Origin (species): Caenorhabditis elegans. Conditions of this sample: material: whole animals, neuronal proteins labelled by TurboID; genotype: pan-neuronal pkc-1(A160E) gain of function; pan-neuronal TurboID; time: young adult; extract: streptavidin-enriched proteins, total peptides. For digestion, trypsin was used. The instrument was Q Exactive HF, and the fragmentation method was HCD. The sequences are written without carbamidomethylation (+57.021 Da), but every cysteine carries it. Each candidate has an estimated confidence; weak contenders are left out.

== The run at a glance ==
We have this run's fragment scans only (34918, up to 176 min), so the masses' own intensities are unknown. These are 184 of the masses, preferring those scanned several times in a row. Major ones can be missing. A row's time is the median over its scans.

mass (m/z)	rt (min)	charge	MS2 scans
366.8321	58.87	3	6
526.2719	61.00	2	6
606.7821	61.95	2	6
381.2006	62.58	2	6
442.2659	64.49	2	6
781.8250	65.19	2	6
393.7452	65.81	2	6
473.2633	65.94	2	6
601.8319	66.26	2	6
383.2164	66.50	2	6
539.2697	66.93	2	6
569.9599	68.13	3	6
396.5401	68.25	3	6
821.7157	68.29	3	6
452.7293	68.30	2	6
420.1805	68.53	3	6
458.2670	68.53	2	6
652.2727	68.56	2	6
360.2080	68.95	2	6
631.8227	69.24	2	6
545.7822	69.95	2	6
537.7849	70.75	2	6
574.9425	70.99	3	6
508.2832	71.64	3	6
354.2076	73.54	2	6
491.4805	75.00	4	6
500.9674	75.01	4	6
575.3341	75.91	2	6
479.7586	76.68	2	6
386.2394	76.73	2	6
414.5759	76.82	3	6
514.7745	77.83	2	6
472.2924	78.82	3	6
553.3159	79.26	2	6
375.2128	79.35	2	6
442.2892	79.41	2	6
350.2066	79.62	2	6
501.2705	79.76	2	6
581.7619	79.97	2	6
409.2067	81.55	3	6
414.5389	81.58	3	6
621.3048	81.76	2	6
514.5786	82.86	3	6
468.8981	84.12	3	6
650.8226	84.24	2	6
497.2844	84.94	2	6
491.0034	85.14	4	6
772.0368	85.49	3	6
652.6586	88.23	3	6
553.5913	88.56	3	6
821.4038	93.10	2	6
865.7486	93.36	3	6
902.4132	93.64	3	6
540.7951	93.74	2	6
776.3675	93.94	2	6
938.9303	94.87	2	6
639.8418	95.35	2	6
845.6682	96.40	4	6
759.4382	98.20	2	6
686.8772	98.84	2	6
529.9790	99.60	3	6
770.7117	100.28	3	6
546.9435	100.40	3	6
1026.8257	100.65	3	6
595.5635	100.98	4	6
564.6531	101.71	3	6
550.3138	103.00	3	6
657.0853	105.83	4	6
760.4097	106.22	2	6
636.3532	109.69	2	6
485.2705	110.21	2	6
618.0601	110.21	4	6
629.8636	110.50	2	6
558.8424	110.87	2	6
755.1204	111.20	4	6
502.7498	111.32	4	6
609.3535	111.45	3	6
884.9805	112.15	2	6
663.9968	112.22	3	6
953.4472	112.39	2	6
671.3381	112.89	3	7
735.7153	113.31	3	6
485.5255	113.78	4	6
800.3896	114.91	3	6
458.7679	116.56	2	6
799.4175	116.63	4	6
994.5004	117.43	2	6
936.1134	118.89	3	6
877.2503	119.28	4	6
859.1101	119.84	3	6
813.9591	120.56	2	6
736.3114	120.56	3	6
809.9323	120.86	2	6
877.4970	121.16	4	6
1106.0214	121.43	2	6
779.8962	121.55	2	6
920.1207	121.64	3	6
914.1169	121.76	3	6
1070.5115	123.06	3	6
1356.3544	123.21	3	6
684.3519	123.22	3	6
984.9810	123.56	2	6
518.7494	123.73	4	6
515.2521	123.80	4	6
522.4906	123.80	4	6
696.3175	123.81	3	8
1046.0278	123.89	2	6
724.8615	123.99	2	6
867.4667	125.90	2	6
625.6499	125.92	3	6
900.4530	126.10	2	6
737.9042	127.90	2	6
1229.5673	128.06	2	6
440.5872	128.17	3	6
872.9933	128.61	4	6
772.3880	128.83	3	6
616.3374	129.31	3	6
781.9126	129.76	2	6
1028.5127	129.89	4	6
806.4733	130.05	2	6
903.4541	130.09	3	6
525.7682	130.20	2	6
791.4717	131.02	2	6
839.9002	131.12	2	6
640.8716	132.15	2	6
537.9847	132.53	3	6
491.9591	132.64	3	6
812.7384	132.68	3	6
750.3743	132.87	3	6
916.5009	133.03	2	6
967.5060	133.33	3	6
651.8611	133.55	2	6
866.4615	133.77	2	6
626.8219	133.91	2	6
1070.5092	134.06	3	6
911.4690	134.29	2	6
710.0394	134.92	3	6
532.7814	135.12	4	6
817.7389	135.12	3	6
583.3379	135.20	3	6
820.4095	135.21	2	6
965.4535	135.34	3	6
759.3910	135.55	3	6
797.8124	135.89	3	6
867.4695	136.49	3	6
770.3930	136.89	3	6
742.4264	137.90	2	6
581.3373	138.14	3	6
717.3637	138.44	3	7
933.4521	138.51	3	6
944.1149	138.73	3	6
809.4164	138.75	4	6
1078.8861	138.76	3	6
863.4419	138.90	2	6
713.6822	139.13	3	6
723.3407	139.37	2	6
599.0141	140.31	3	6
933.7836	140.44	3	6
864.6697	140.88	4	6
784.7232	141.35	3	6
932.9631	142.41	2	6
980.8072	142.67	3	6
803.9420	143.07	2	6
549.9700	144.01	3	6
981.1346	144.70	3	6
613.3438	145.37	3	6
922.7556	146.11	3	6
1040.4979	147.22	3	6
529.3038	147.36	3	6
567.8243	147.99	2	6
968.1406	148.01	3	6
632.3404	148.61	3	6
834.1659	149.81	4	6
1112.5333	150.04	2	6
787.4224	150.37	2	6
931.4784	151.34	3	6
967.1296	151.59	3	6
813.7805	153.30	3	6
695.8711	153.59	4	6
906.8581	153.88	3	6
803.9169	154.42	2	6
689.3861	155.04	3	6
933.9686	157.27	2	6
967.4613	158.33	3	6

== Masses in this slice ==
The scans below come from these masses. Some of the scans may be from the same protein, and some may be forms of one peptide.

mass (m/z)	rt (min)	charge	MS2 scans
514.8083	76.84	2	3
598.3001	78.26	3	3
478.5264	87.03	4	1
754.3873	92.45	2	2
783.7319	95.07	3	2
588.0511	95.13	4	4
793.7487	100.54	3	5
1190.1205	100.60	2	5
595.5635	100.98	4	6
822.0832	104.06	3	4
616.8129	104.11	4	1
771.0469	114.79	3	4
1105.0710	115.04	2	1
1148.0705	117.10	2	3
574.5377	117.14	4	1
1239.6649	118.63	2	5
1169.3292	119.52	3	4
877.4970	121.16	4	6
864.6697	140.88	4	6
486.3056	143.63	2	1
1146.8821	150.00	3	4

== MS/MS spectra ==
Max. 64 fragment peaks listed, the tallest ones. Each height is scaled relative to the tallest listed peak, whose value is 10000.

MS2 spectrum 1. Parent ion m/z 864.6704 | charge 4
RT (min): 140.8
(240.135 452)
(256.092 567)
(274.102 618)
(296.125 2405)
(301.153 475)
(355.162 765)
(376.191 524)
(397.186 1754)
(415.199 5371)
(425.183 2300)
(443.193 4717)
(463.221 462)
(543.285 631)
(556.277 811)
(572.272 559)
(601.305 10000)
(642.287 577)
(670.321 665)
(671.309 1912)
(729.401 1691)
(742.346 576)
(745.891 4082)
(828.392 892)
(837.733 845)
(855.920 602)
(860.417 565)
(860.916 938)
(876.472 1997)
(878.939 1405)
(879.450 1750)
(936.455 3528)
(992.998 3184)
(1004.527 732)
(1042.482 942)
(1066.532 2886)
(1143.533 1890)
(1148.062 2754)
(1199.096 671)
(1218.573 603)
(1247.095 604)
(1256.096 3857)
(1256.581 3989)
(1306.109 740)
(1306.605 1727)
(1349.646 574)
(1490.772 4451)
Top hit: QPSFLDASVDTYFIDEHPELFQFKPSQNR
Certainty: 90%
Ions assigned:
| m/z | ion |
|---|---|
| 601.305 | y5 |
| 301.153 | y5++ |
| 729.401 | y6 |
| 876.472 | y7 |
| 1004.527 | y8 |
| 1490.772 | y12 |
| 745.891 | y12++ |
| 543.285 | y13+++ |
| 878.939 | y14++ |
| 936.455 | y15++ |
| 992.998 | y16++ |
| 1066.532 | y17++ |
| 1148.062 | y18++ |
| 1256.096 | y20++ |
| 837.733 | y20+++ |
| 1247.095 | y20-H2O++ |
| 296.125 | b3-NH3 |
| 443.193 | b4-NH3 |
| 556.277 | b5-NH3 |
| 670.321 | b6-H2O |
| 671.309 | b6-NH3 |
| 742.346 | b7-NH3 |
| 828.392 | b8-H2O |
| 1042.482 | b10-H2O |
| 1143.533 | b11-H2O |
| 1306.605 | b12-H2O |
| 860.417 | prec-NH3++++ |
| 256.092 | internal DAS-H2O |
| 274.102 | internal DAS |
| 463.221 | internal SFLD |

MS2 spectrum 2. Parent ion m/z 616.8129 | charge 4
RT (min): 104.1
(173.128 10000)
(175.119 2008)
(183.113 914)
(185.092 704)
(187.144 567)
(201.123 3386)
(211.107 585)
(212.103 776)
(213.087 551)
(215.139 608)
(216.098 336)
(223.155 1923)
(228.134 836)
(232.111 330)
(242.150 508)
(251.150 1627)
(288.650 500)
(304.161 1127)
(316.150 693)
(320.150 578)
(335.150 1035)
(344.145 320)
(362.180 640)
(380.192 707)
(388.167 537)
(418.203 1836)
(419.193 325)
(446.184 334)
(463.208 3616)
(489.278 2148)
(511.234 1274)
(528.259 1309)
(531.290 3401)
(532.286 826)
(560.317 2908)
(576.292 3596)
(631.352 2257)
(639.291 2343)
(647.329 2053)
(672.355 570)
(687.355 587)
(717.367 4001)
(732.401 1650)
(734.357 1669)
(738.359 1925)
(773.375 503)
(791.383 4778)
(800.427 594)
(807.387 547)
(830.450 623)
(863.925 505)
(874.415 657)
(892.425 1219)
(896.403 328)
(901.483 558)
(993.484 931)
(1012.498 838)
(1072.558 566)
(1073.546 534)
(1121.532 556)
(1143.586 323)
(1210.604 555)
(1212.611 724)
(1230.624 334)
Top hit: SLDDLKLSQETIQTTGSAIQCR
Certainty: 99%
Ions assigned:
| m/z | ion |
|---|---|
| 175.119 | y1 |
| 335.150 | y2 |
| 463.208 | y3 |
| 232.111 | y3++ |
| 576.292 | y4 |
| 288.650 | y4++ |
| 647.329 | y5 |
| 734.357 | y6 |
| 791.383 | y7 |
| 892.425 | y8 |
| 993.484 | y9 |
| 1121.532 | y10 |
| 201.123 | b2 |
| 316.150 | b3 |
| 672.355 | b6 |
| 1230.624 | b11 |
| 446.184 | y3-NH3 |
| 773.375 | y7-H2O |
| 874.415 | y8-H2O |
| 183.113 | b2-H2O |
| 1212.611 | b11-H2O |
| 173.128 | a2 |
| 187.144 | internal TI-CO |
| 215.139 | internal TI |
| 216.098 | internal SQ |
| 242.150 | internal IQ |
| 344.145 | internal LDD |

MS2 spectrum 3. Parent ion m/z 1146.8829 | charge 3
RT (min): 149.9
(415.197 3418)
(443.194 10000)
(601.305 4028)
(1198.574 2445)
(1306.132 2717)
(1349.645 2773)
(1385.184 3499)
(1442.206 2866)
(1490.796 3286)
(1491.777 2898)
Top hit: (-17.03)-QPSFLDASVDTYFIDEHPELFQFKPSQNR
Certainty: 60%
Ions assigned:
| m/z | ion |
|---|---|
| 601.305 | y5 |
| 1490.796 | y12 |
| 1198.574 | y19++ |
| 1442.206 | y24++ |
| 443.194 | b4 |
| 415.197 | a4 |

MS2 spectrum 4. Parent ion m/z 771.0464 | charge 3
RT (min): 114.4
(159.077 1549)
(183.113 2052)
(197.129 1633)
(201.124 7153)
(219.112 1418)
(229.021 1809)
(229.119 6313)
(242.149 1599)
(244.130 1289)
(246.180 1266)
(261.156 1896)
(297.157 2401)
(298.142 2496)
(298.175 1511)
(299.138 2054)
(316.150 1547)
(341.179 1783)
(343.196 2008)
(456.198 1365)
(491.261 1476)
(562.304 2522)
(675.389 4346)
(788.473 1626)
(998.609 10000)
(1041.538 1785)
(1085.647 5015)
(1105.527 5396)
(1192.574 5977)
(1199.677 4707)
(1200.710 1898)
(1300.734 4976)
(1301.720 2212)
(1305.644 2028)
Top hit: LDSASAFAGSVISPHYDSLM(+15.99)VK
Certainty: 30%
Alternatives: LDSASAFAGSVISP(+15.99)HYDSLMVK (prob. 5%)
The doubt is over which residue is modified.
Ions assigned, taking the likeliest candidate:
| m/z | ion |
|---|---|
| 246.180 | y2 |
| 1105.527 | y9 |
| 1192.574 | y10 |
| 1305.644 | y11 |
| 229.119 | b2 |
| 316.150 | b3 |
| 1041.538 | y9-CH4SO |
| 298.142 | b3-H2O |
| 201.124 | a2 |
| 244.130 | internal GSV |
| 298.175 | internal ISP |

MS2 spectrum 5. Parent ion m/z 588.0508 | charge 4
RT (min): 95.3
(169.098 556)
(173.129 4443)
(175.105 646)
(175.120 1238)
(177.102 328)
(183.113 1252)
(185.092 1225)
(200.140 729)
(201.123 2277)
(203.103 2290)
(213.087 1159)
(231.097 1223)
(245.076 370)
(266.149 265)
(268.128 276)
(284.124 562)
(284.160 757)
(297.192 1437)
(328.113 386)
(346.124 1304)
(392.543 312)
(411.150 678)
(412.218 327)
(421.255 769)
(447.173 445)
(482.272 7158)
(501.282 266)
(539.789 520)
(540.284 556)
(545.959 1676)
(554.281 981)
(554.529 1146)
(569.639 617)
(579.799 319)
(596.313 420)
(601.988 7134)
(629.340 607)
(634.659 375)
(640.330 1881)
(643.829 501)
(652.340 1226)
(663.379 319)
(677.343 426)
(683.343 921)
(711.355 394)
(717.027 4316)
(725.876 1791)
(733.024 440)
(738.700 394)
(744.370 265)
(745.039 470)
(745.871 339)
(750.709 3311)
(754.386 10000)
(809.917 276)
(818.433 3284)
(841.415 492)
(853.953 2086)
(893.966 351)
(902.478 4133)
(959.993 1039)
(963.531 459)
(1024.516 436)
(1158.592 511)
Top hit: VTTEDPAKGFQPDSGRIEVFR
Certainty: 99%
Ions assigned:
| m/z | ion |
|---|---|
| 175.120 | y1 |
| 421.255 | y3 |
| 663.379 | y5 |
| 963.531 | y8 |
| 482.272 | y8++ |
| 539.789 | y9++ |
| 392.543 | y10+++ |
| 652.340 | y11++ |
| 725.876 | y12++ |
| 754.386 | y13++ |
| 818.433 | y14++ |
| 545.959 | y14+++ |
| 853.953 | y15++ |
| 569.639 | y15+++ |
| 902.478 | y16++ |
| 601.988 | y16+++ |
| 959.993 | y17++ |
| 640.330 | y17+++ |
| 1024.516 | y18++ |
| 683.343 | y18+++ |
| 717.027 | y19+++ |
| 750.709 | y20+++ |
| 201.123 | b2 |
| 1158.592 | y10-NH3 |
| 579.799 | y10-NH3++ |
| 643.829 | y11-NH3++ |
| 745.871 | y13-NH3++ |
| 809.917 | y14-NH3++ |
| 893.966 | y16-NH3++ |
| 183.113 | b2-H2O |
| 284.160 | b3-H2O |
| 173.129 | a2 |
| 169.098 | internal PA |
| 185.092 | internal DP-CO |
| 200.140 | internal AK |
| 203.103 | internal TT |
| 213.087 | internal DP |
| 231.097 | internal TE |
| 245.076 | internal ED |
| 284.124 | internal DPA |
| 297.192 | internal PAK |
| 328.113 | internal TED-H2O |
| 346.124 | internal TED |
| 412.218 | internal DPAK |
| 447.173 | internal TTED |
| 501.282 | internal PAKGF |
| 629.340 | internal PAKGFQ |

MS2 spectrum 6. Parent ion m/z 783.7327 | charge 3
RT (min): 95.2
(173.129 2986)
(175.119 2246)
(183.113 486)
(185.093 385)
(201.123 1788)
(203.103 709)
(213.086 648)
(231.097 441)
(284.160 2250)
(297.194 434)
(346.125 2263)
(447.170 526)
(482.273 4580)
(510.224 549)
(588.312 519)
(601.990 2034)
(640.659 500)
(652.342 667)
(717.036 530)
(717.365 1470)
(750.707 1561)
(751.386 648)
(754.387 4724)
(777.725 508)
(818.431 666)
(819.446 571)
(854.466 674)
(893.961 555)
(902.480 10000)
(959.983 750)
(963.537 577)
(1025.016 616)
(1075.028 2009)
Same neutral mass as scan 5, in a different charge state and at about the same time. Shared peaks include scan 5's y8, y8++, y11++, y13++, y14++, y16++, y17++ and y20+++.
Top hit: VTTEDPAKGFQPDSGRIEVFR
Certainty: 90%
Ions assigned:
| m/z | ion |
|---|---|
| 175.119 | y1 |
| 963.537 | y8 |
| 482.273 | y8++ |
| 588.312 | y10++ |
| 652.342 | y11++ |
| 754.387 | y13++ |
| 818.431 | y14++ |
| 902.480 | y16++ |
| 959.983 | y17++ |
| 1075.028 | y19++ |
| 750.707 | y20+++ |
| 201.123 | b2 |
| 717.365 | y12-NH3++ |
| 893.961 | y16-NH3++ |
| 183.113 | b2-H2O |
| 284.160 | b3-H2O |
| 173.129 | a2 |
| 777.725 | prec-H2O+++ |
| 185.093 | internal DP-CO |
| 203.103 | internal TT |
| 213.086 | internal DP |
| 231.097 | internal TE |
| 297.194 | internal PAK |
| 346.125 | internal TED |
| 447.170 | internal TTED |

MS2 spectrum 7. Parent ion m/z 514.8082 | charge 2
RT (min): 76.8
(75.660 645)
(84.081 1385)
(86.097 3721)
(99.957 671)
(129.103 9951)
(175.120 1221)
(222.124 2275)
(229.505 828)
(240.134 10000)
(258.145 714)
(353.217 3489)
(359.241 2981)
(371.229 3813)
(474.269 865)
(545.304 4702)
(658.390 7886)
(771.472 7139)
Top hit: EKILADALR
Certainty: 99%
Ions assigned:
| m/z | ion |
|---|---|
| 175.120 | y1 |
| 359.241 | y3 |
| 474.269 | y4 |
| 545.304 | y5 |
| 658.390 | y6 |
| 771.472 | y7 |
| 258.145 | b2 |
| 371.229 | b3 |
| 240.134 | b2-H2O |
| 353.217 | b3-H2O |
| 84.081 | immonium K-NH3 |
| 86.097 | immonium L/I |

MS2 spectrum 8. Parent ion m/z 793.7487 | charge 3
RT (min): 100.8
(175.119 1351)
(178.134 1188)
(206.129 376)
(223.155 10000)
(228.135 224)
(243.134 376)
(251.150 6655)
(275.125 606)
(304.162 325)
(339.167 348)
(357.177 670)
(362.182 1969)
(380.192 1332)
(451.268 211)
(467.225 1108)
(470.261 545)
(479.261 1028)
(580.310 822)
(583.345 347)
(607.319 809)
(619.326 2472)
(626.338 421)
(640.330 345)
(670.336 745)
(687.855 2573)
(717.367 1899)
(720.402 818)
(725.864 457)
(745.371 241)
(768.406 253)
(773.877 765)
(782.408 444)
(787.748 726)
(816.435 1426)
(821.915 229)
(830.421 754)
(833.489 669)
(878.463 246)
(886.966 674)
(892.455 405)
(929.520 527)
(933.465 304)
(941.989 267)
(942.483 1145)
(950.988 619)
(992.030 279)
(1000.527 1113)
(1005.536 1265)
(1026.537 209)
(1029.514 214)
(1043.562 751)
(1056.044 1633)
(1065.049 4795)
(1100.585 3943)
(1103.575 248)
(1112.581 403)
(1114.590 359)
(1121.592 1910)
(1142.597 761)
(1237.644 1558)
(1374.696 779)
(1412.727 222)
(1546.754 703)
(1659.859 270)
Top hit: HIEVQLLGDHHGNIVHLYER
Certainty: 99%
Ions assigned:
| m/z | ion |
|---|---|
| 175.119 | y1 |
| 304.162 | y2 |
| 467.225 | y3 |
| 580.310 | y4 |
| 717.367 | y5 |
| 816.435 | y6 |
| 929.520 | y7 |
| 1043.562 | y8 |
| 1100.585 | y9 |
| 1237.644 | y10 |
| 619.326 | y10++ |
| 1374.696 | y11 |
| 687.855 | y11++ |
| 745.371 | y12++ |
| 1546.754 | y13 |
| 773.877 | y13++ |
| 830.421 | y14++ |
| 886.966 | y15++ |
| 950.988 | y16++ |
| 1000.527 | y17++ |
| 1065.049 | y18++ |
| 1121.592 | y19++ |
| 251.150 | b2 |
| 380.192 | b3 |
| 479.261 | b4 |
| 607.319 | b5 |
| 720.402 | b6 |
| 833.489 | b7 |
| 1005.536 | b9 |
| 1142.597 | b10 |
| 640.330 | b11++ |
| 725.864 | b13++ |
| 782.408 | b14++ |
| 1026.537 | y8-NH3 |
| 821.915 | y14-NH3++ |
| 941.989 | y16-H2O++ |
| 942.483 | y16-NH3++ |
| 1056.044 | y18-H2O++ |
| 1112.581 | y19-H2O++ |
| 362.182 | b3-H2O |
| 223.155 | a2 |
| 451.268 | a4 |
| 787.748 | prec-H2O+++ |
| 228.135 | internal VQ |
| 243.134 | internal IE |
| 275.125 | internal HH |
| 339.167 | internal EVQ-H2O |
| 357.177 | internal EVQ |
| 470.261 | internal IEVQ |

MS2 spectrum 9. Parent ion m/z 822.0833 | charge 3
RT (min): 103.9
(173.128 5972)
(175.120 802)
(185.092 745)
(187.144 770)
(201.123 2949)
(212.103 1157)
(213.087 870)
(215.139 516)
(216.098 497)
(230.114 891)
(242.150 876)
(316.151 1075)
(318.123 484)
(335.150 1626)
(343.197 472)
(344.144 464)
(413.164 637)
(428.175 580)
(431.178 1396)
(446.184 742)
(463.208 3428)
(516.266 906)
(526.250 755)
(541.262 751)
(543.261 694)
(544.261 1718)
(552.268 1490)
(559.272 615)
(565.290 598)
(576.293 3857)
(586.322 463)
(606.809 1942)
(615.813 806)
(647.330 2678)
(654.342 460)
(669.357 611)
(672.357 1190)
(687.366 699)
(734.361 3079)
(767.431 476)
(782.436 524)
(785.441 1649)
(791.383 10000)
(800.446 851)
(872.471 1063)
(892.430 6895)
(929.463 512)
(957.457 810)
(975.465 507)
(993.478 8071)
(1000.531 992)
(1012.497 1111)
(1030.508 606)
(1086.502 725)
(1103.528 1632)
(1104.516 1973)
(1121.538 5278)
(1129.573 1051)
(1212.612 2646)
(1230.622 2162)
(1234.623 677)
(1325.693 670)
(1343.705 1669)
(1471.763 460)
The same neutral mass as scan 2, in a different charge state and at about the same time. The peaks in common include scan 2's y3, y4, y5, y6, y7, y8, y9 and y10.
Top hit: SLDDLKLSQETIQTTGSAIQCR
Certainty: 99%
Ions assigned:
| m/z | ion |
|---|---|
| 175.120 | y1 |
| 335.150 | y2 |
| 463.208 | y3 |
| 576.293 | y4 |
| 647.330 | y5 |
| 734.361 | y6 |
| 791.383 | y7 |
| 892.430 | y8 |
| 993.478 | y9 |
| 1121.538 | y10 |
| 1234.623 | y11 |
| 201.123 | b2 |
| 316.151 | b3 |
| 431.178 | b4 |
| 544.261 | b5 |
| 672.357 | b6 |
| 785.441 | b7 |
| 872.471 | b8 |
| 1000.531 | b9 |
| 1129.573 | b10 |
| 565.290 | b10++ |
| 1230.622 | b11 |
| 615.813 | b11++ |
| 1343.705 | b12 |
| 1471.763 | b13 |
| 318.123 | y2-NH3 |
| 446.184 | y3-NH3 |
| 975.465 | y9-H2O |
| 1103.528 | y10-H2O |
| 1104.516 | y10-NH3 |
| 552.268 | y10-H2O++ |
| 413.164 | b4-H2O |
| 526.250 | b5-H2O |
| 654.342 | b6-H2O |
| 767.431 | b7-H2O |
| 1212.612 | b11-H2O |
| 606.809 | b11-H2O++ |
| 1325.693 | b12-H2O |
| 173.128 | a2 |
| 516.266 | a5 |
| 187.144 | internal TI-CO |
| 212.103 | internal QT-H2O |
| 215.139 | internal TI |
| 216.098 | internal SQ |
| 230.114 | internal QT |
| 242.150 | internal IQ |
| 343.197 | internal TIQ |
| 344.144 | internal LDD |

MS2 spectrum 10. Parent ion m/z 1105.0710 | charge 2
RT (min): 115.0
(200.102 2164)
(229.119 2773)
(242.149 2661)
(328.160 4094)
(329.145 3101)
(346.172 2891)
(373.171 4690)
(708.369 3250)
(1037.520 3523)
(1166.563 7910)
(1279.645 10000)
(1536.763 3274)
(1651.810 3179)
Top hit: LQVEHTVTEEITGVDLVQAQ
Certainty: 90%
Ions assigned:
| m/z | ion |
|---|---|
| 346.172 | y3 |
| 242.149 | b2 |
| 708.369 | b6 |
| 1037.520 | b9 |
| 1166.563 | b10 |
| 1279.645 | b11 |
| 1651.810 | b15 |
| 200.102 | y2-H2O |
| 328.160 | y3-H2O |
| 329.145 | y3-NH3 |
| 229.119 | internal VE |
| 373.171 | internal TGVD |

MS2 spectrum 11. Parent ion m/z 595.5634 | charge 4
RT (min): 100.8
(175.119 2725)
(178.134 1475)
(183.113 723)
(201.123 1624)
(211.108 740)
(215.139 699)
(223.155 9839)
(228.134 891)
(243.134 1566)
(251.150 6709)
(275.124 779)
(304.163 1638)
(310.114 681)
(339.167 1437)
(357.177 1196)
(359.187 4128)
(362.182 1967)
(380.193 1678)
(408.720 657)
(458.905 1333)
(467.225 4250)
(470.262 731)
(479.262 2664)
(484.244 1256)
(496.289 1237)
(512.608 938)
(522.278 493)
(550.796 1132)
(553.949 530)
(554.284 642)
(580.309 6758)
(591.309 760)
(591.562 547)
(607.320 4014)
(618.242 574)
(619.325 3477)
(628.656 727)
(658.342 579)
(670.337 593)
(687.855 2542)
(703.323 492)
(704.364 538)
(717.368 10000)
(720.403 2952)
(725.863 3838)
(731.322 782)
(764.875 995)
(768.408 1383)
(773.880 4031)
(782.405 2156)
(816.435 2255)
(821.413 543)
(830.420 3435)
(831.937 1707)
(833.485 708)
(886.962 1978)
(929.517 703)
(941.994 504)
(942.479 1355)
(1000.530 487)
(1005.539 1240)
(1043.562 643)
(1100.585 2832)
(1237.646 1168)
The same neutral mass as scan 8, at another charge and at about the same time. Recurring here: that scan's y9, y10, y10++, y11++, y13++, y14++, y15++ and y17++.
Top hit: HIEVQLLGDHHGNIVHLYER
Certainty: 99%
Ions assigned:
| m/z | ion |
|---|---|
| 175.119 | y1 |
| 304.163 | y2 |
| 467.225 | y3 |
| 580.309 | y4 |
| 717.368 | y5 |
| 359.187 | y5++ |
| 816.435 | y6 |
| 408.720 | y6++ |
| 929.517 | y7 |
| 1043.562 | y8 |
| 1100.585 | y9 |
| 550.796 | y9++ |
| 1237.646 | y10 |
| 619.325 | y10++ |
| 687.855 | y11++ |
| 458.905 | y11+++ |
| 773.880 | y13++ |
| 830.420 | y14++ |
| 553.949 | y14+++ |
| 886.962 | y15++ |
| 1000.530 | y17++ |
| 251.150 | b2 |
| 380.193 | b3 |
| 479.262 | b4 |
| 607.320 | b5 |
| 720.403 | b6 |
| 833.485 | b7 |
| 1005.539 | b9 |
| 725.863 | b13++ |
| 484.244 | b13+++ |
| 782.405 | b14++ |
| 831.937 | b15++ |
| 764.875 | y13-H2O++ |
| 821.413 | y14-H2O++ |
| 941.994 | y16-H2O++ |
| 942.479 | y16-NH3++ |
| 362.182 | b3-H2O |
| 223.155 | a2 |
| 591.309 | prec-NH3++++ |
| 215.139 | internal IE-CO |
| 228.134 | internal VQ |
| 243.134 | internal IE |
| 275.124 | internal HH |
| 310.114 | internal GDH |
| 339.167 | internal EVQ-H2O |
| 357.177 | internal EVQ |
| 470.262 | internal IEVQ |
| 554.284 | y14+++ M+1 |
| 591.562 | prec-NH3++++ M+1 |

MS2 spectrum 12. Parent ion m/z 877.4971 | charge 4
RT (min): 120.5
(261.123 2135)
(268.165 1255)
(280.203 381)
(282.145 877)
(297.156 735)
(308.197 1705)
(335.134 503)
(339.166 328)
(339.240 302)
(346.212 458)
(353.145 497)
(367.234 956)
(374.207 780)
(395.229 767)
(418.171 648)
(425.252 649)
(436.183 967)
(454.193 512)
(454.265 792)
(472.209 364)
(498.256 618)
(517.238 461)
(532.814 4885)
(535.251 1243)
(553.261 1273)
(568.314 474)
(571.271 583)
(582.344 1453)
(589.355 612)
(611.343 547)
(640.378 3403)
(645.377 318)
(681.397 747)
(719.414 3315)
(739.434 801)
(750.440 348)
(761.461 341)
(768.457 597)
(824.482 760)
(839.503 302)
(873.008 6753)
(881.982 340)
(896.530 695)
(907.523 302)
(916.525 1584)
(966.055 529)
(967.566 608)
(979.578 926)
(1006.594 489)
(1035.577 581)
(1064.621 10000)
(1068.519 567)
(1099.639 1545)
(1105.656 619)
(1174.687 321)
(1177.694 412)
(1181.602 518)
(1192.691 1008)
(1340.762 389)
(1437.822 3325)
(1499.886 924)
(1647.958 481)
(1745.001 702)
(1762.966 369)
Top hit: VN(+0.98)GPTTPLATDLKPAVVSPPIPYIPAGAKPPTGLR
Certainty: 85%
Ions assigned:
| m/z | ion |
|---|---|
| 640.378 | y6 |
| 839.503 | y8 |
| 896.530 | y9 |
| 967.566 | y10 |
| 1064.621 | y11 |
| 532.814 | y11++ |
| 1177.694 | y12 |
| 589.355 | y12++ |
| 1340.762 | y13 |
| 1437.822 | y14 |
| 719.414 | y14++ |
| 1647.958 | y16 |
| 824.482 | y16++ |
| 1745.001 | y17 |
| 873.008 | y17++ |
| 582.344 | y17+++ |
| 916.525 | y18++ |
| 966.055 | y19++ |
| 1099.639 | y22++ |
| 979.578 | y29+++ |
| 571.271 | b6 |
| 1068.519 | b11 |
| 1181.602 | b12 |
| 1762.966 | b18 |
| 881.982 | b18++ |
| 1035.577 | b21++ |
| 907.523 | y18-H2O++ |
| 1006.594 | y20-H2O++ |
| 553.261 | b6-H2O |
| 261.123 | internal PY |
| 268.165 | internal PAV |
| 282.145 | internal SPP |
| 297.156 | internal PAGA |
| 308.197 | internal PPI |
| 339.240 | internal LKP |
| 367.234 | internal PAVV |
| 374.207 | internal IPY |
| 395.229 | internal SPPI |
| 425.252 | internal PAGAK |
| 454.265 | internal DLKP |
| 498.256 | internal PLATD |
| 568.314 | internal PPIPY |
| 611.343 | internal PLATDL |
| 681.397 | internal PPIPYI |

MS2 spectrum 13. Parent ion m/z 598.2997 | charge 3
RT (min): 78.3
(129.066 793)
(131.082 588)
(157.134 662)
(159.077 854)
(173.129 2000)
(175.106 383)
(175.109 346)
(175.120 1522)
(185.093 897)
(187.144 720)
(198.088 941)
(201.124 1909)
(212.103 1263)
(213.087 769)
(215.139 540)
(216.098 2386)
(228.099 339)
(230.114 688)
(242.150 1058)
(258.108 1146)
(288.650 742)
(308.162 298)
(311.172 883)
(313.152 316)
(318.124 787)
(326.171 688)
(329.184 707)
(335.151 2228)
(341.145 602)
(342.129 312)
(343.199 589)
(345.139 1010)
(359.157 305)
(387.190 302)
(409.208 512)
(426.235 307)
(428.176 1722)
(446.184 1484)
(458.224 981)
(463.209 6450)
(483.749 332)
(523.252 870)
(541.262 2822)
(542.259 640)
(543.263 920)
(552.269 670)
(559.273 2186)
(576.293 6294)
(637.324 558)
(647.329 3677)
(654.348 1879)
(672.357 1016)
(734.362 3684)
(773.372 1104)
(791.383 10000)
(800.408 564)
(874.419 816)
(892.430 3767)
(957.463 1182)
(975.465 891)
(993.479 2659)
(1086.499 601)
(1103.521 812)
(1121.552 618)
Relative to scan 2, this peptide measures about 671.35 Da lighter. Recurring here: that scan's y3, y4, y4++, y5, y6, y7, y8 and y9. Shifted by that mass: that scan's b11 to 559.273 (b5 here).
Top hit: LSQETIQTTGSAIQCR
Certainty: 99%
Ions assigned:
| m/z | ion |
|---|---|
| 175.120 | y1 |
| 335.151 | y2 |
| 463.209 | y3 |
| 576.293 | y4 |
| 288.650 | y4++ |
| 647.329 | y5 |
| 734.362 | y6 |
| 791.383 | y7 |
| 892.430 | y8 |
| 993.479 | y9 |
| 201.124 | b2 |
| 329.184 | b3 |
| 458.224 | b4 |
| 559.273 | b5 |
| 672.357 | b6 |
| 800.408 | b7 |
| 318.124 | y2-NH3 |
| 446.184 | y3-NH3 |
| 773.372 | y7-H2O |
| 387.190 | y7-H2O++ |
| 874.419 | y8-H2O |
| 975.465 | y9-H2O |
| 1103.521 | y10-H2O |
| 552.269 | y10-H2O++ |
| 311.172 | b3-H2O |
| 541.262 | b5-H2O |
| 654.348 | b6-H2O |
| 173.129 | a2 |
| 131.082 | internal TG-CO |
| 159.077 | internal TG |
| 187.144 | internal TI-CO |
| 198.088 | internal SQ-H2O |
| 212.103 | internal QT-H2O |
| 215.139 | internal TI |
| 216.098 | internal SQ |
| 230.114 | internal QT |
| 242.150 | internal IQ |
| 258.108 | internal QE |
| 341.145 | internal QET-H2O |
| 343.199 | internal TIQ |
| 345.139 | internal SQE |
| 359.157 | internal QET |

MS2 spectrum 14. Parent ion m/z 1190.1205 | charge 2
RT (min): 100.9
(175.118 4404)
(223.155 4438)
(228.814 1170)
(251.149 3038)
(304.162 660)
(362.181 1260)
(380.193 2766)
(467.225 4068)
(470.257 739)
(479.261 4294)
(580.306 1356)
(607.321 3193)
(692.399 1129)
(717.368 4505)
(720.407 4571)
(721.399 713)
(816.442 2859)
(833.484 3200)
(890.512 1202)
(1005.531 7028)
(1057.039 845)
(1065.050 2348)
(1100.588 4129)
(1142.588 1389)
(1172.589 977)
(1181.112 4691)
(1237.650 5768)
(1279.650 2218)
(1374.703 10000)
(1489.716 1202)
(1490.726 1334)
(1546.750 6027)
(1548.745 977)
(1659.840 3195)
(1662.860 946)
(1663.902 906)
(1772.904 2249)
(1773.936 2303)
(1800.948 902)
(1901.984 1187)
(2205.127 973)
The same neutral mass as scan 11, at another charge and at about the same time. The peaks in common include that scan's y1, y2, y3, y4, y5, y6, y9 and y10.
Top hit: HIEVQLLGDHHGNIVHLYER
Certainty: 99%
Ions assigned:
| m/z | ion |
|---|---|
| 175.118 | y1 |
| 304.162 | y2 |
| 467.225 | y3 |
| 580.306 | y4 |
| 717.368 | y5 |
| 816.442 | y6 |
| 1100.588 | y9 |
| 1237.650 | y10 |
| 1374.703 | y11 |
| 1489.716 | y12 |
| 1546.750 | y13 |
| 1659.840 | y14 |
| 1772.904 | y15 |
| 1065.050 | y18++ |
| 251.149 | b2 |
| 380.193 | b3 |
| 479.261 | b4 |
| 607.321 | b5 |
| 720.407 | b6 |
| 833.484 | b7 |
| 890.512 | b8 |
| 1005.531 | b9 |
| 1142.588 | b10 |
| 1279.650 | b11 |
| 1662.860 | b15 |
| 2205.127 | b19 |
| 362.181 | b3-H2O |
| 223.155 | a2 |
| 1181.112 | prec-H2O++ |
| 470.257 | internal IEVQ |
| 1490.726 | y12 M+1 |

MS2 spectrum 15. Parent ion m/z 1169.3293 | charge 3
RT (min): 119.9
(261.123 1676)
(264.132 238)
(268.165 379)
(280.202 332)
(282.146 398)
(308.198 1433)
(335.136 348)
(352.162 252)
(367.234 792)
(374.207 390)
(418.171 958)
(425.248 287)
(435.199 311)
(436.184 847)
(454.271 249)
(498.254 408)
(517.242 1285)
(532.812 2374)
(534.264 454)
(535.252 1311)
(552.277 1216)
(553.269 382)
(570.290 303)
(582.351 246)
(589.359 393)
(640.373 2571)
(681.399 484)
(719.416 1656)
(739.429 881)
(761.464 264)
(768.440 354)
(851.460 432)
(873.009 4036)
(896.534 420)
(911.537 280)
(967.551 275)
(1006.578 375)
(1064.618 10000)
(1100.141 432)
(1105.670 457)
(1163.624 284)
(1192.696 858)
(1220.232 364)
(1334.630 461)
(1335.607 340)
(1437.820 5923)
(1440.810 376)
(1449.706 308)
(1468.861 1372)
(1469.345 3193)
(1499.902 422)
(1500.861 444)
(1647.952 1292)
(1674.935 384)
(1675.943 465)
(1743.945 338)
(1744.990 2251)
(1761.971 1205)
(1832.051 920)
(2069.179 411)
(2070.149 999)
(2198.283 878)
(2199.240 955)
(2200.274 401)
Relative to scan 12, this peptide measures about 0.99 Da lighter. The peaks in common include scan 12's y11, y11++, y12++, y14, y14++, y16, y17 and y17++. Shifted by that mass: scan 12's b6 to 570.290, b18 to 1761.971.
Top hit: VNGPTTPLATDLKPAVVSPPIPYIPAGAKPPTGLR
Certainty: 90%
Ions assigned:
| m/z | ion |
|---|---|
| 640.373 | y6 |
| 896.534 | y9 |
| 967.551 | y10 |
| 1064.618 | y11 |
| 532.812 | y11++ |
| 589.359 | y12++ |
| 1437.820 | y14 |
| 719.416 | y14++ |
| 1647.952 | y16 |
| 1744.990 | y17 |
| 873.009 | y17++ |
| 1832.051 | y18 |
| 2198.283 | y22 |
| 1220.232 | y24++ |
| 1468.861 | y29++ |
| 570.290 | b6 |
| 851.460 | b9 |
| 1674.935 | b17 |
| 1761.971 | b18 |
| 2069.179 | b21 |
| 1006.578 | y20-H2O++ |
| 552.277 | b6-H2O |
| 553.269 | b6-NH3 |
| 1743.945 | b18-H2O |
| 261.123 | internal PY |
| 264.132 | internal SPP-H2O |
| 268.165 | internal PAV |
| 282.146 | internal SPP |
| 308.198 | internal PPI |
| 367.234 | internal PAVV |
| 374.207 | internal IPY |
| 425.248 | internal PAGAK |
| 498.254 | internal PLATD |
| 681.399 | internal PPIPYI |
| 1675.943 | b17 M+1 |

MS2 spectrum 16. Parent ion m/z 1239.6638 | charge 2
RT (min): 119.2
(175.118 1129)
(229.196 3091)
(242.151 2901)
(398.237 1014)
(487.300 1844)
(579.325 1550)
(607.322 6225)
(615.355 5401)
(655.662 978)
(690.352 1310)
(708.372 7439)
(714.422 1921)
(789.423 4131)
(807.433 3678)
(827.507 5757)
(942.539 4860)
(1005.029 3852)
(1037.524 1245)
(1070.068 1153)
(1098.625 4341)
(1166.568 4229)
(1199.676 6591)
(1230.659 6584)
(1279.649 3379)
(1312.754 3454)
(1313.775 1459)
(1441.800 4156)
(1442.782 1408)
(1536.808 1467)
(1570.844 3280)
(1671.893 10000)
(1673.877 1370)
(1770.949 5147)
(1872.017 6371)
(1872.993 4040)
Relative to scan 10, this peptide measures about 269.19 Da heavier. Recurring here: scan 10's b2, b6, b9, b10 and b11. Moved by the same mass: that scan's y3 to 615.355 (y5 here).
Top hit: LQVEHTVTEEITGVDLVQAQIR
Certainty: 99%
Ions assigned:
| m/z | ion |
|---|---|
| 175.118 | y1 |
| 487.300 | y4 |
| 615.355 | y5 |
| 714.422 | y6 |
| 827.507 | y7 |
| 942.539 | y8 |
| 1098.625 | y10 |
| 1199.676 | y11 |
| 1312.754 | y12 |
| 1441.800 | y13 |
| 1570.844 | y14 |
| 1671.893 | y15 |
| 1770.949 | y16 |
| 1872.017 | y17 |
| 1005.029 | y18++ |
| 242.151 | b2 |
| 607.322 | b5 |
| 708.372 | b6 |
| 807.433 | b7 |
| 1037.524 | b9 |
| 1166.568 | b10 |
| 1279.649 | b11 |
| 1536.808 | b14 |
| 690.352 | b6-H2O |
| 789.423 | b7-H2O |
| 579.325 | a5 |
| 1230.659 | prec-H2O++ |

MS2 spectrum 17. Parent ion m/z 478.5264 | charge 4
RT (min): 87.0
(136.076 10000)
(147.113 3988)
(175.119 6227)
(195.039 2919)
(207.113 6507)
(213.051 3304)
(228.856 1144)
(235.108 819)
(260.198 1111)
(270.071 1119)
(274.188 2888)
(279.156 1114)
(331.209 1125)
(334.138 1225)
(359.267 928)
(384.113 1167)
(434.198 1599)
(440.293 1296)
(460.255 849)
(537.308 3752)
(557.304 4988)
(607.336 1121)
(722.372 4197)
Top hit: HQKVVEIAPAPALPEGVR
Certainty: 90%
Ions assigned:
| m/z | ion |
|---|---|
| 175.119 | y1 |
| 274.188 | y2 |
| 331.209 | y3 |
| 460.255 | y4 |
| 557.304 | y5 |
| 279.156 | y5++ |
| 537.308 | b10++ |

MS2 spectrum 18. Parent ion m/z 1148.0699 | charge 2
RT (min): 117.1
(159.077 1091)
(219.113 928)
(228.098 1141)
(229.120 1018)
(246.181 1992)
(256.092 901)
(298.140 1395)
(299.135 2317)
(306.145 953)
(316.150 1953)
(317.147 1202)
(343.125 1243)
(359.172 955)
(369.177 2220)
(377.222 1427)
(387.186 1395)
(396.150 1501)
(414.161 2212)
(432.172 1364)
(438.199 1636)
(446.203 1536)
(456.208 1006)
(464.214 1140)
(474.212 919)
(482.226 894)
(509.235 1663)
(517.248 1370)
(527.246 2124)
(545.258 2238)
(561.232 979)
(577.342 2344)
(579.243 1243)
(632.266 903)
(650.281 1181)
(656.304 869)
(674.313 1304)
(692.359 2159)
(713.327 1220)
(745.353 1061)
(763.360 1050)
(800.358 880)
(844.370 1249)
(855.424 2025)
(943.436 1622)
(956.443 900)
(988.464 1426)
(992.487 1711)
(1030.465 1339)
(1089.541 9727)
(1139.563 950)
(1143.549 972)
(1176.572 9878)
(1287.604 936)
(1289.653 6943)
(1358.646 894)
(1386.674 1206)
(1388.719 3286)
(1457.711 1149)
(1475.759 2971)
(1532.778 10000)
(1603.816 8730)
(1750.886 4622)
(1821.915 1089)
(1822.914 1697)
Top hit: LDSASAFAGSVISPHYDSLMVK
Certainty: 99%
Ions assigned:
| m/z | ion |
|---|---|
| 246.181 | y2 |
| 377.222 | y3 |
| 577.342 | y5 |
| 692.359 | y6 |
| 855.424 | y7 |
| 992.487 | y8 |
| 1089.541 | y9 |
| 1176.572 | y10 |
| 1289.653 | y11 |
| 1388.719 | y12 |
| 1475.759 | y13 |
| 1532.778 | y14 |
| 1603.816 | y15 |
| 1750.886 | y16 |
| 1821.915 | y17 |
| 229.120 | b2 |
| 316.150 | b3 |
| 387.186 | b4 |
| 545.258 | b6 |
| 763.360 | b8 |
| 298.140 | b3-H2O |
| 369.177 | b4-H2O |
| 456.208 | b5-H2O |
| 527.246 | b6-H2O |
| 674.313 | b7-H2O |
| 745.353 | b8-H2O |
| 988.464 | b11-H2O |
| 1139.563 | prec-NH3++ |
| 159.077 | internal SA |
| 219.113 | internal AF |
| 306.145 | internal SAF |
| 317.147 | internal SASA |
| 713.327 | internal PHYDSL |
| 1822.914 | y17 M+1 |

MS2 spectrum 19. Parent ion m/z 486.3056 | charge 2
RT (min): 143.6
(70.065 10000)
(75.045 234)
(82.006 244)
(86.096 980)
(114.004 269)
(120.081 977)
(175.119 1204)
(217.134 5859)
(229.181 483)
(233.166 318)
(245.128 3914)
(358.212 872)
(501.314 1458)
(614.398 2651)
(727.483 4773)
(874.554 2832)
Top hit: PFLLNVLR
Certainty: 99%
Ions assigned:
| m/z | ion |
|---|---|
| 175.119 | y1 |
| 501.314 | y4 |
| 614.398 | y5 |
| 727.483 | y6 |
| 874.554 | y7 |
| 245.128 | b2 |
| 358.212 | b3 |
| 217.134 | a2 |
| 70.065 | immonium P |
| 86.096 | immonium L/I |
| 120.081 | immonium F |

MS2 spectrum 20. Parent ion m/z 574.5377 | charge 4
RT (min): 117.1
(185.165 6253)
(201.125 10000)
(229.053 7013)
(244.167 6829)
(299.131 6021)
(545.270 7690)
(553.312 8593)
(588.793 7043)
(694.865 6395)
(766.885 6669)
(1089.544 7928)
Top hit: LDSASAFAGSVISPHYDSLMVK
Certainty: 60%
Ions assigned:
| m/z | ion |
|---|---|
| 1089.544 | y9 |
| 545.270 | y9++ |
| 588.793 | y10++ |
| 694.865 | y12++ |
| 766.885 | y14++ |
| 201.125 | a2 |

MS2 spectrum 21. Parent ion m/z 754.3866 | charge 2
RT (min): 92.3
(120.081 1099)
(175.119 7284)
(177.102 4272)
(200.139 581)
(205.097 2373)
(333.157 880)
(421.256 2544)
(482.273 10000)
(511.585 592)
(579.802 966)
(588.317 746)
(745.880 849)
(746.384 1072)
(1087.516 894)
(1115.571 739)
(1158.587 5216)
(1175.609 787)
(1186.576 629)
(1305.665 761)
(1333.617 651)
Relative to scan 5, the neutral mass is about 841.42 Da lighter. Recurring here: scan 5's y1, y3 and y8++.
Top hit: GFQPDSGRIEVFR
Certainty: 99%
Ions assigned:
| m/z | ion |
|---|---|
| 175.119 | y1 |
| 421.256 | y3 |
| 482.273 | y8++ |
| 1175.609 | y10 |
| 588.317 | y10++ |
| 205.097 | b2 |
| 333.157 | b3 |
| 1087.516 | b10 |
| 1186.576 | b11 |
| 1158.587 | y10-NH3 |
| 579.802 | y10-NH3++ |
| 177.102 | a2 |
| 745.880 | prec-NH3++ |
| 120.081 | immonium F |
| 746.384 | prec-NH3++ M+1 |

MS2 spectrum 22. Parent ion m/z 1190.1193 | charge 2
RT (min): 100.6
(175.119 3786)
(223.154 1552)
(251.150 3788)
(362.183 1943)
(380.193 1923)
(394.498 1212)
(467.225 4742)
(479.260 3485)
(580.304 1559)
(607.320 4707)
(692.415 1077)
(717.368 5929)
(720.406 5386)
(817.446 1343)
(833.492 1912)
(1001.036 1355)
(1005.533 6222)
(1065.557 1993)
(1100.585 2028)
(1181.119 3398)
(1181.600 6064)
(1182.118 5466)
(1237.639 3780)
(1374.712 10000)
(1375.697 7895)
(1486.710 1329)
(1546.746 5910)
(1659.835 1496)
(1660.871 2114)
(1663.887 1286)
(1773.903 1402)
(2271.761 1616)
Same neutral mass as scan 8, in a different charge state and at about the same time. The peaks in common include scan 8's y1, y3, y4, y5, y9, y10, y11 and y13.
Top hit: HIEVQLLGDHHGNIVHLYER
Certainty: 99%
Ions assigned:
| m/z | ion |
|---|---|
| 175.119 | y1 |
| 467.225 | y3 |
| 580.304 | y4 |
| 717.368 | y5 |
| 1100.585 | y9 |
| 1237.639 | y10 |
| 1374.712 | y11 |
| 1546.746 | y13 |
| 1659.835 | y14 |
| 251.150 | b2 |
| 380.193 | b3 |
| 479.260 | b4 |
| 607.320 | b5 |
| 720.406 | b6 |
| 833.492 | b7 |
| 1005.533 | b9 |
| 362.183 | b3-H2O |
| 223.154 | a2 |
| 1181.119 | prec-H2O++ |
| 1181.600 | prec-NH3++ |

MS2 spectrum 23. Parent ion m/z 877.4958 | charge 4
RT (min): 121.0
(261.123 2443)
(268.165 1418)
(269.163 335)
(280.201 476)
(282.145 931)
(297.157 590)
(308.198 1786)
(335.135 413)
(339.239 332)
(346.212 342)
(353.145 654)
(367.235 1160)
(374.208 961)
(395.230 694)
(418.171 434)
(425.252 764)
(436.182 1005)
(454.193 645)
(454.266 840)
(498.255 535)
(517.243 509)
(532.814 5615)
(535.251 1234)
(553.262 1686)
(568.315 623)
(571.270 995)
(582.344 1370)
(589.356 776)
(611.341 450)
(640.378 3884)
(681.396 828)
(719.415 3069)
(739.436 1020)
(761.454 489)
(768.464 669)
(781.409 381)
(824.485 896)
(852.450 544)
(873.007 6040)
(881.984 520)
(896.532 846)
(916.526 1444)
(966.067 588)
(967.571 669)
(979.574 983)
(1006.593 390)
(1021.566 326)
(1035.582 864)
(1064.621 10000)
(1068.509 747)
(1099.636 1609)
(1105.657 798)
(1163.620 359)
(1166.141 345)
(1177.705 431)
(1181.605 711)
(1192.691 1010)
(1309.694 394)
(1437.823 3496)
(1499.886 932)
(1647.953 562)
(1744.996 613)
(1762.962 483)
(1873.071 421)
The same precursor as scan 12. The peaks in common include that scan's y16++, y17, y17++, y17+++, y18++, y19++, y22++ and y29+++.
Top hit: VN(+0.98)GPTTPLATDLKPAVVSPPIPYIPAGAKPPTGLR
Certainty: 90%
Ions assigned:
| m/z | ion |
|---|---|
| 640.378 | y6 |
| 768.464 | y7 |
| 896.532 | y9 |
| 967.571 | y10 |
| 1064.621 | y11 |
| 532.814 | y11++ |
| 1177.705 | y12 |
| 589.356 | y12++ |
| 1437.823 | y14 |
| 719.415 | y14++ |
| 1647.953 | y16 |
| 824.485 | y16++ |
| 1744.996 | y17 |
| 873.007 | y17++ |
| 582.344 | y17+++ |
| 916.526 | y18++ |
| 966.067 | y19++ |
| 1099.636 | y22++ |
| 979.574 | y29+++ |
| 571.270 | b6 |
| 781.409 | b8 |
| 852.450 | b9 |
| 1068.509 | b11 |
| 1181.605 | b12 |
| 1309.694 | b13 |
| 1762.962 | b18 |
| 881.984 | b18++ |
| 1035.582 | b21++ |
| 1006.593 | y20-H2O++ |
| 553.262 | b6-H2O |
| 261.123 | internal PY |
| 268.165 | internal PAV |
| 282.145 | internal SPP |
| 297.157 | internal PAGA |
| 308.198 | internal PPI |
| 339.239 | internal LKP |
| 367.235 | internal PAVV |
| 374.208 | internal IPY |
| 395.230 | internal SPPI |
| 425.252 | internal PAGAK |
| 454.266 | internal DLKP |
| 498.255 | internal PLATD |
| 568.315 | internal PPIPY |
| 611.341 | internal PLATDL |
| 681.396 | internal PPIPYI |

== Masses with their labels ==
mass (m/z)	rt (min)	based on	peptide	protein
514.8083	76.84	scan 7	EKILADALR	pyc-1
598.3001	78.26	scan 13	LSQETIQTTGSAIQCR	pyc-1
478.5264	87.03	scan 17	HQKVVEIAPAPALPEGVR	pyc-1
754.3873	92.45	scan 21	GFQPDSGRIEVFR	pyc-1
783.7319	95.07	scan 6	VTTEDPAKGFQPDSGRIEVFR	pyc-1
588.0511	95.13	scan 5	VTTEDPAKGFQPDSGRIEVFR	pyc-1
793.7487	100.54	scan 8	HIEVQLLGDHHGNIVHLYER	pyc-1
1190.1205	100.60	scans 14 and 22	HIEVQLLGDHHGNIVHLYER	pyc-1
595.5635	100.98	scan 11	HIEVQLLGDHHGNIVHLYER	pyc-1
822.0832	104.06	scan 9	SLDDLKLSQETIQTTGSAIQCR	pyc-1
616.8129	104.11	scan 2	SLDDLKLSQETIQTTGSAIQCR	pyc-1
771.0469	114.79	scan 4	LDSASAFAGSVISPHYDSLM(+15.99)VK (only a guess)	pyc-1, if the peptide is right
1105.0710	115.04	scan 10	LQVEHTVTEEITGVDLVQAQ	pyc-1
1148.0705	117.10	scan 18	LDSASAFAGSVISPHYDSLMVK	pyc-1
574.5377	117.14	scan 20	LDSASAFAGSVISPHYDSLMVK (uncertain)	pyc-1, if the peptide is right
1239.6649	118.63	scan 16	LQVEHTVTEEITGVDLVQAQIR	pyc-1
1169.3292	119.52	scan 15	VNGPTTPLATDLKPAVVSPPIPYIPAGAKPPTGLR	pyc-1
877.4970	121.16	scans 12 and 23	VN(+0.98)GPTTPLATDLKPAVVSPPIPYIPAGAKPPTGLR	pyc-1
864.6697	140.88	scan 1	QPSFLDASVDTYFIDEHPELFQFKPSQNR	pyc-1
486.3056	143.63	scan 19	PFLLNVLR	pyc-1
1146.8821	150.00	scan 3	(-17.03)-QPSFLDASVDTYFIDEHPELFQFKPSQNR (uncertain)	pyc-1, if the peptide is right

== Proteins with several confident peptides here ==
- Scans 1, 2, 5, 6, 7, 8, 9, 10, 11, 12, 13, 14, 15, 16, 17, 18, 19, 21, 22 and 23: 13 peptides of Pyruvate carboxylase 1 (pyc-1, O17732). These scans cover residues 239-258, 266-292, 324-345, 351-393, 402-423, 455-491 and 504-538 of its 1175 residues. Scans 3, 4 and 20 may belong here too.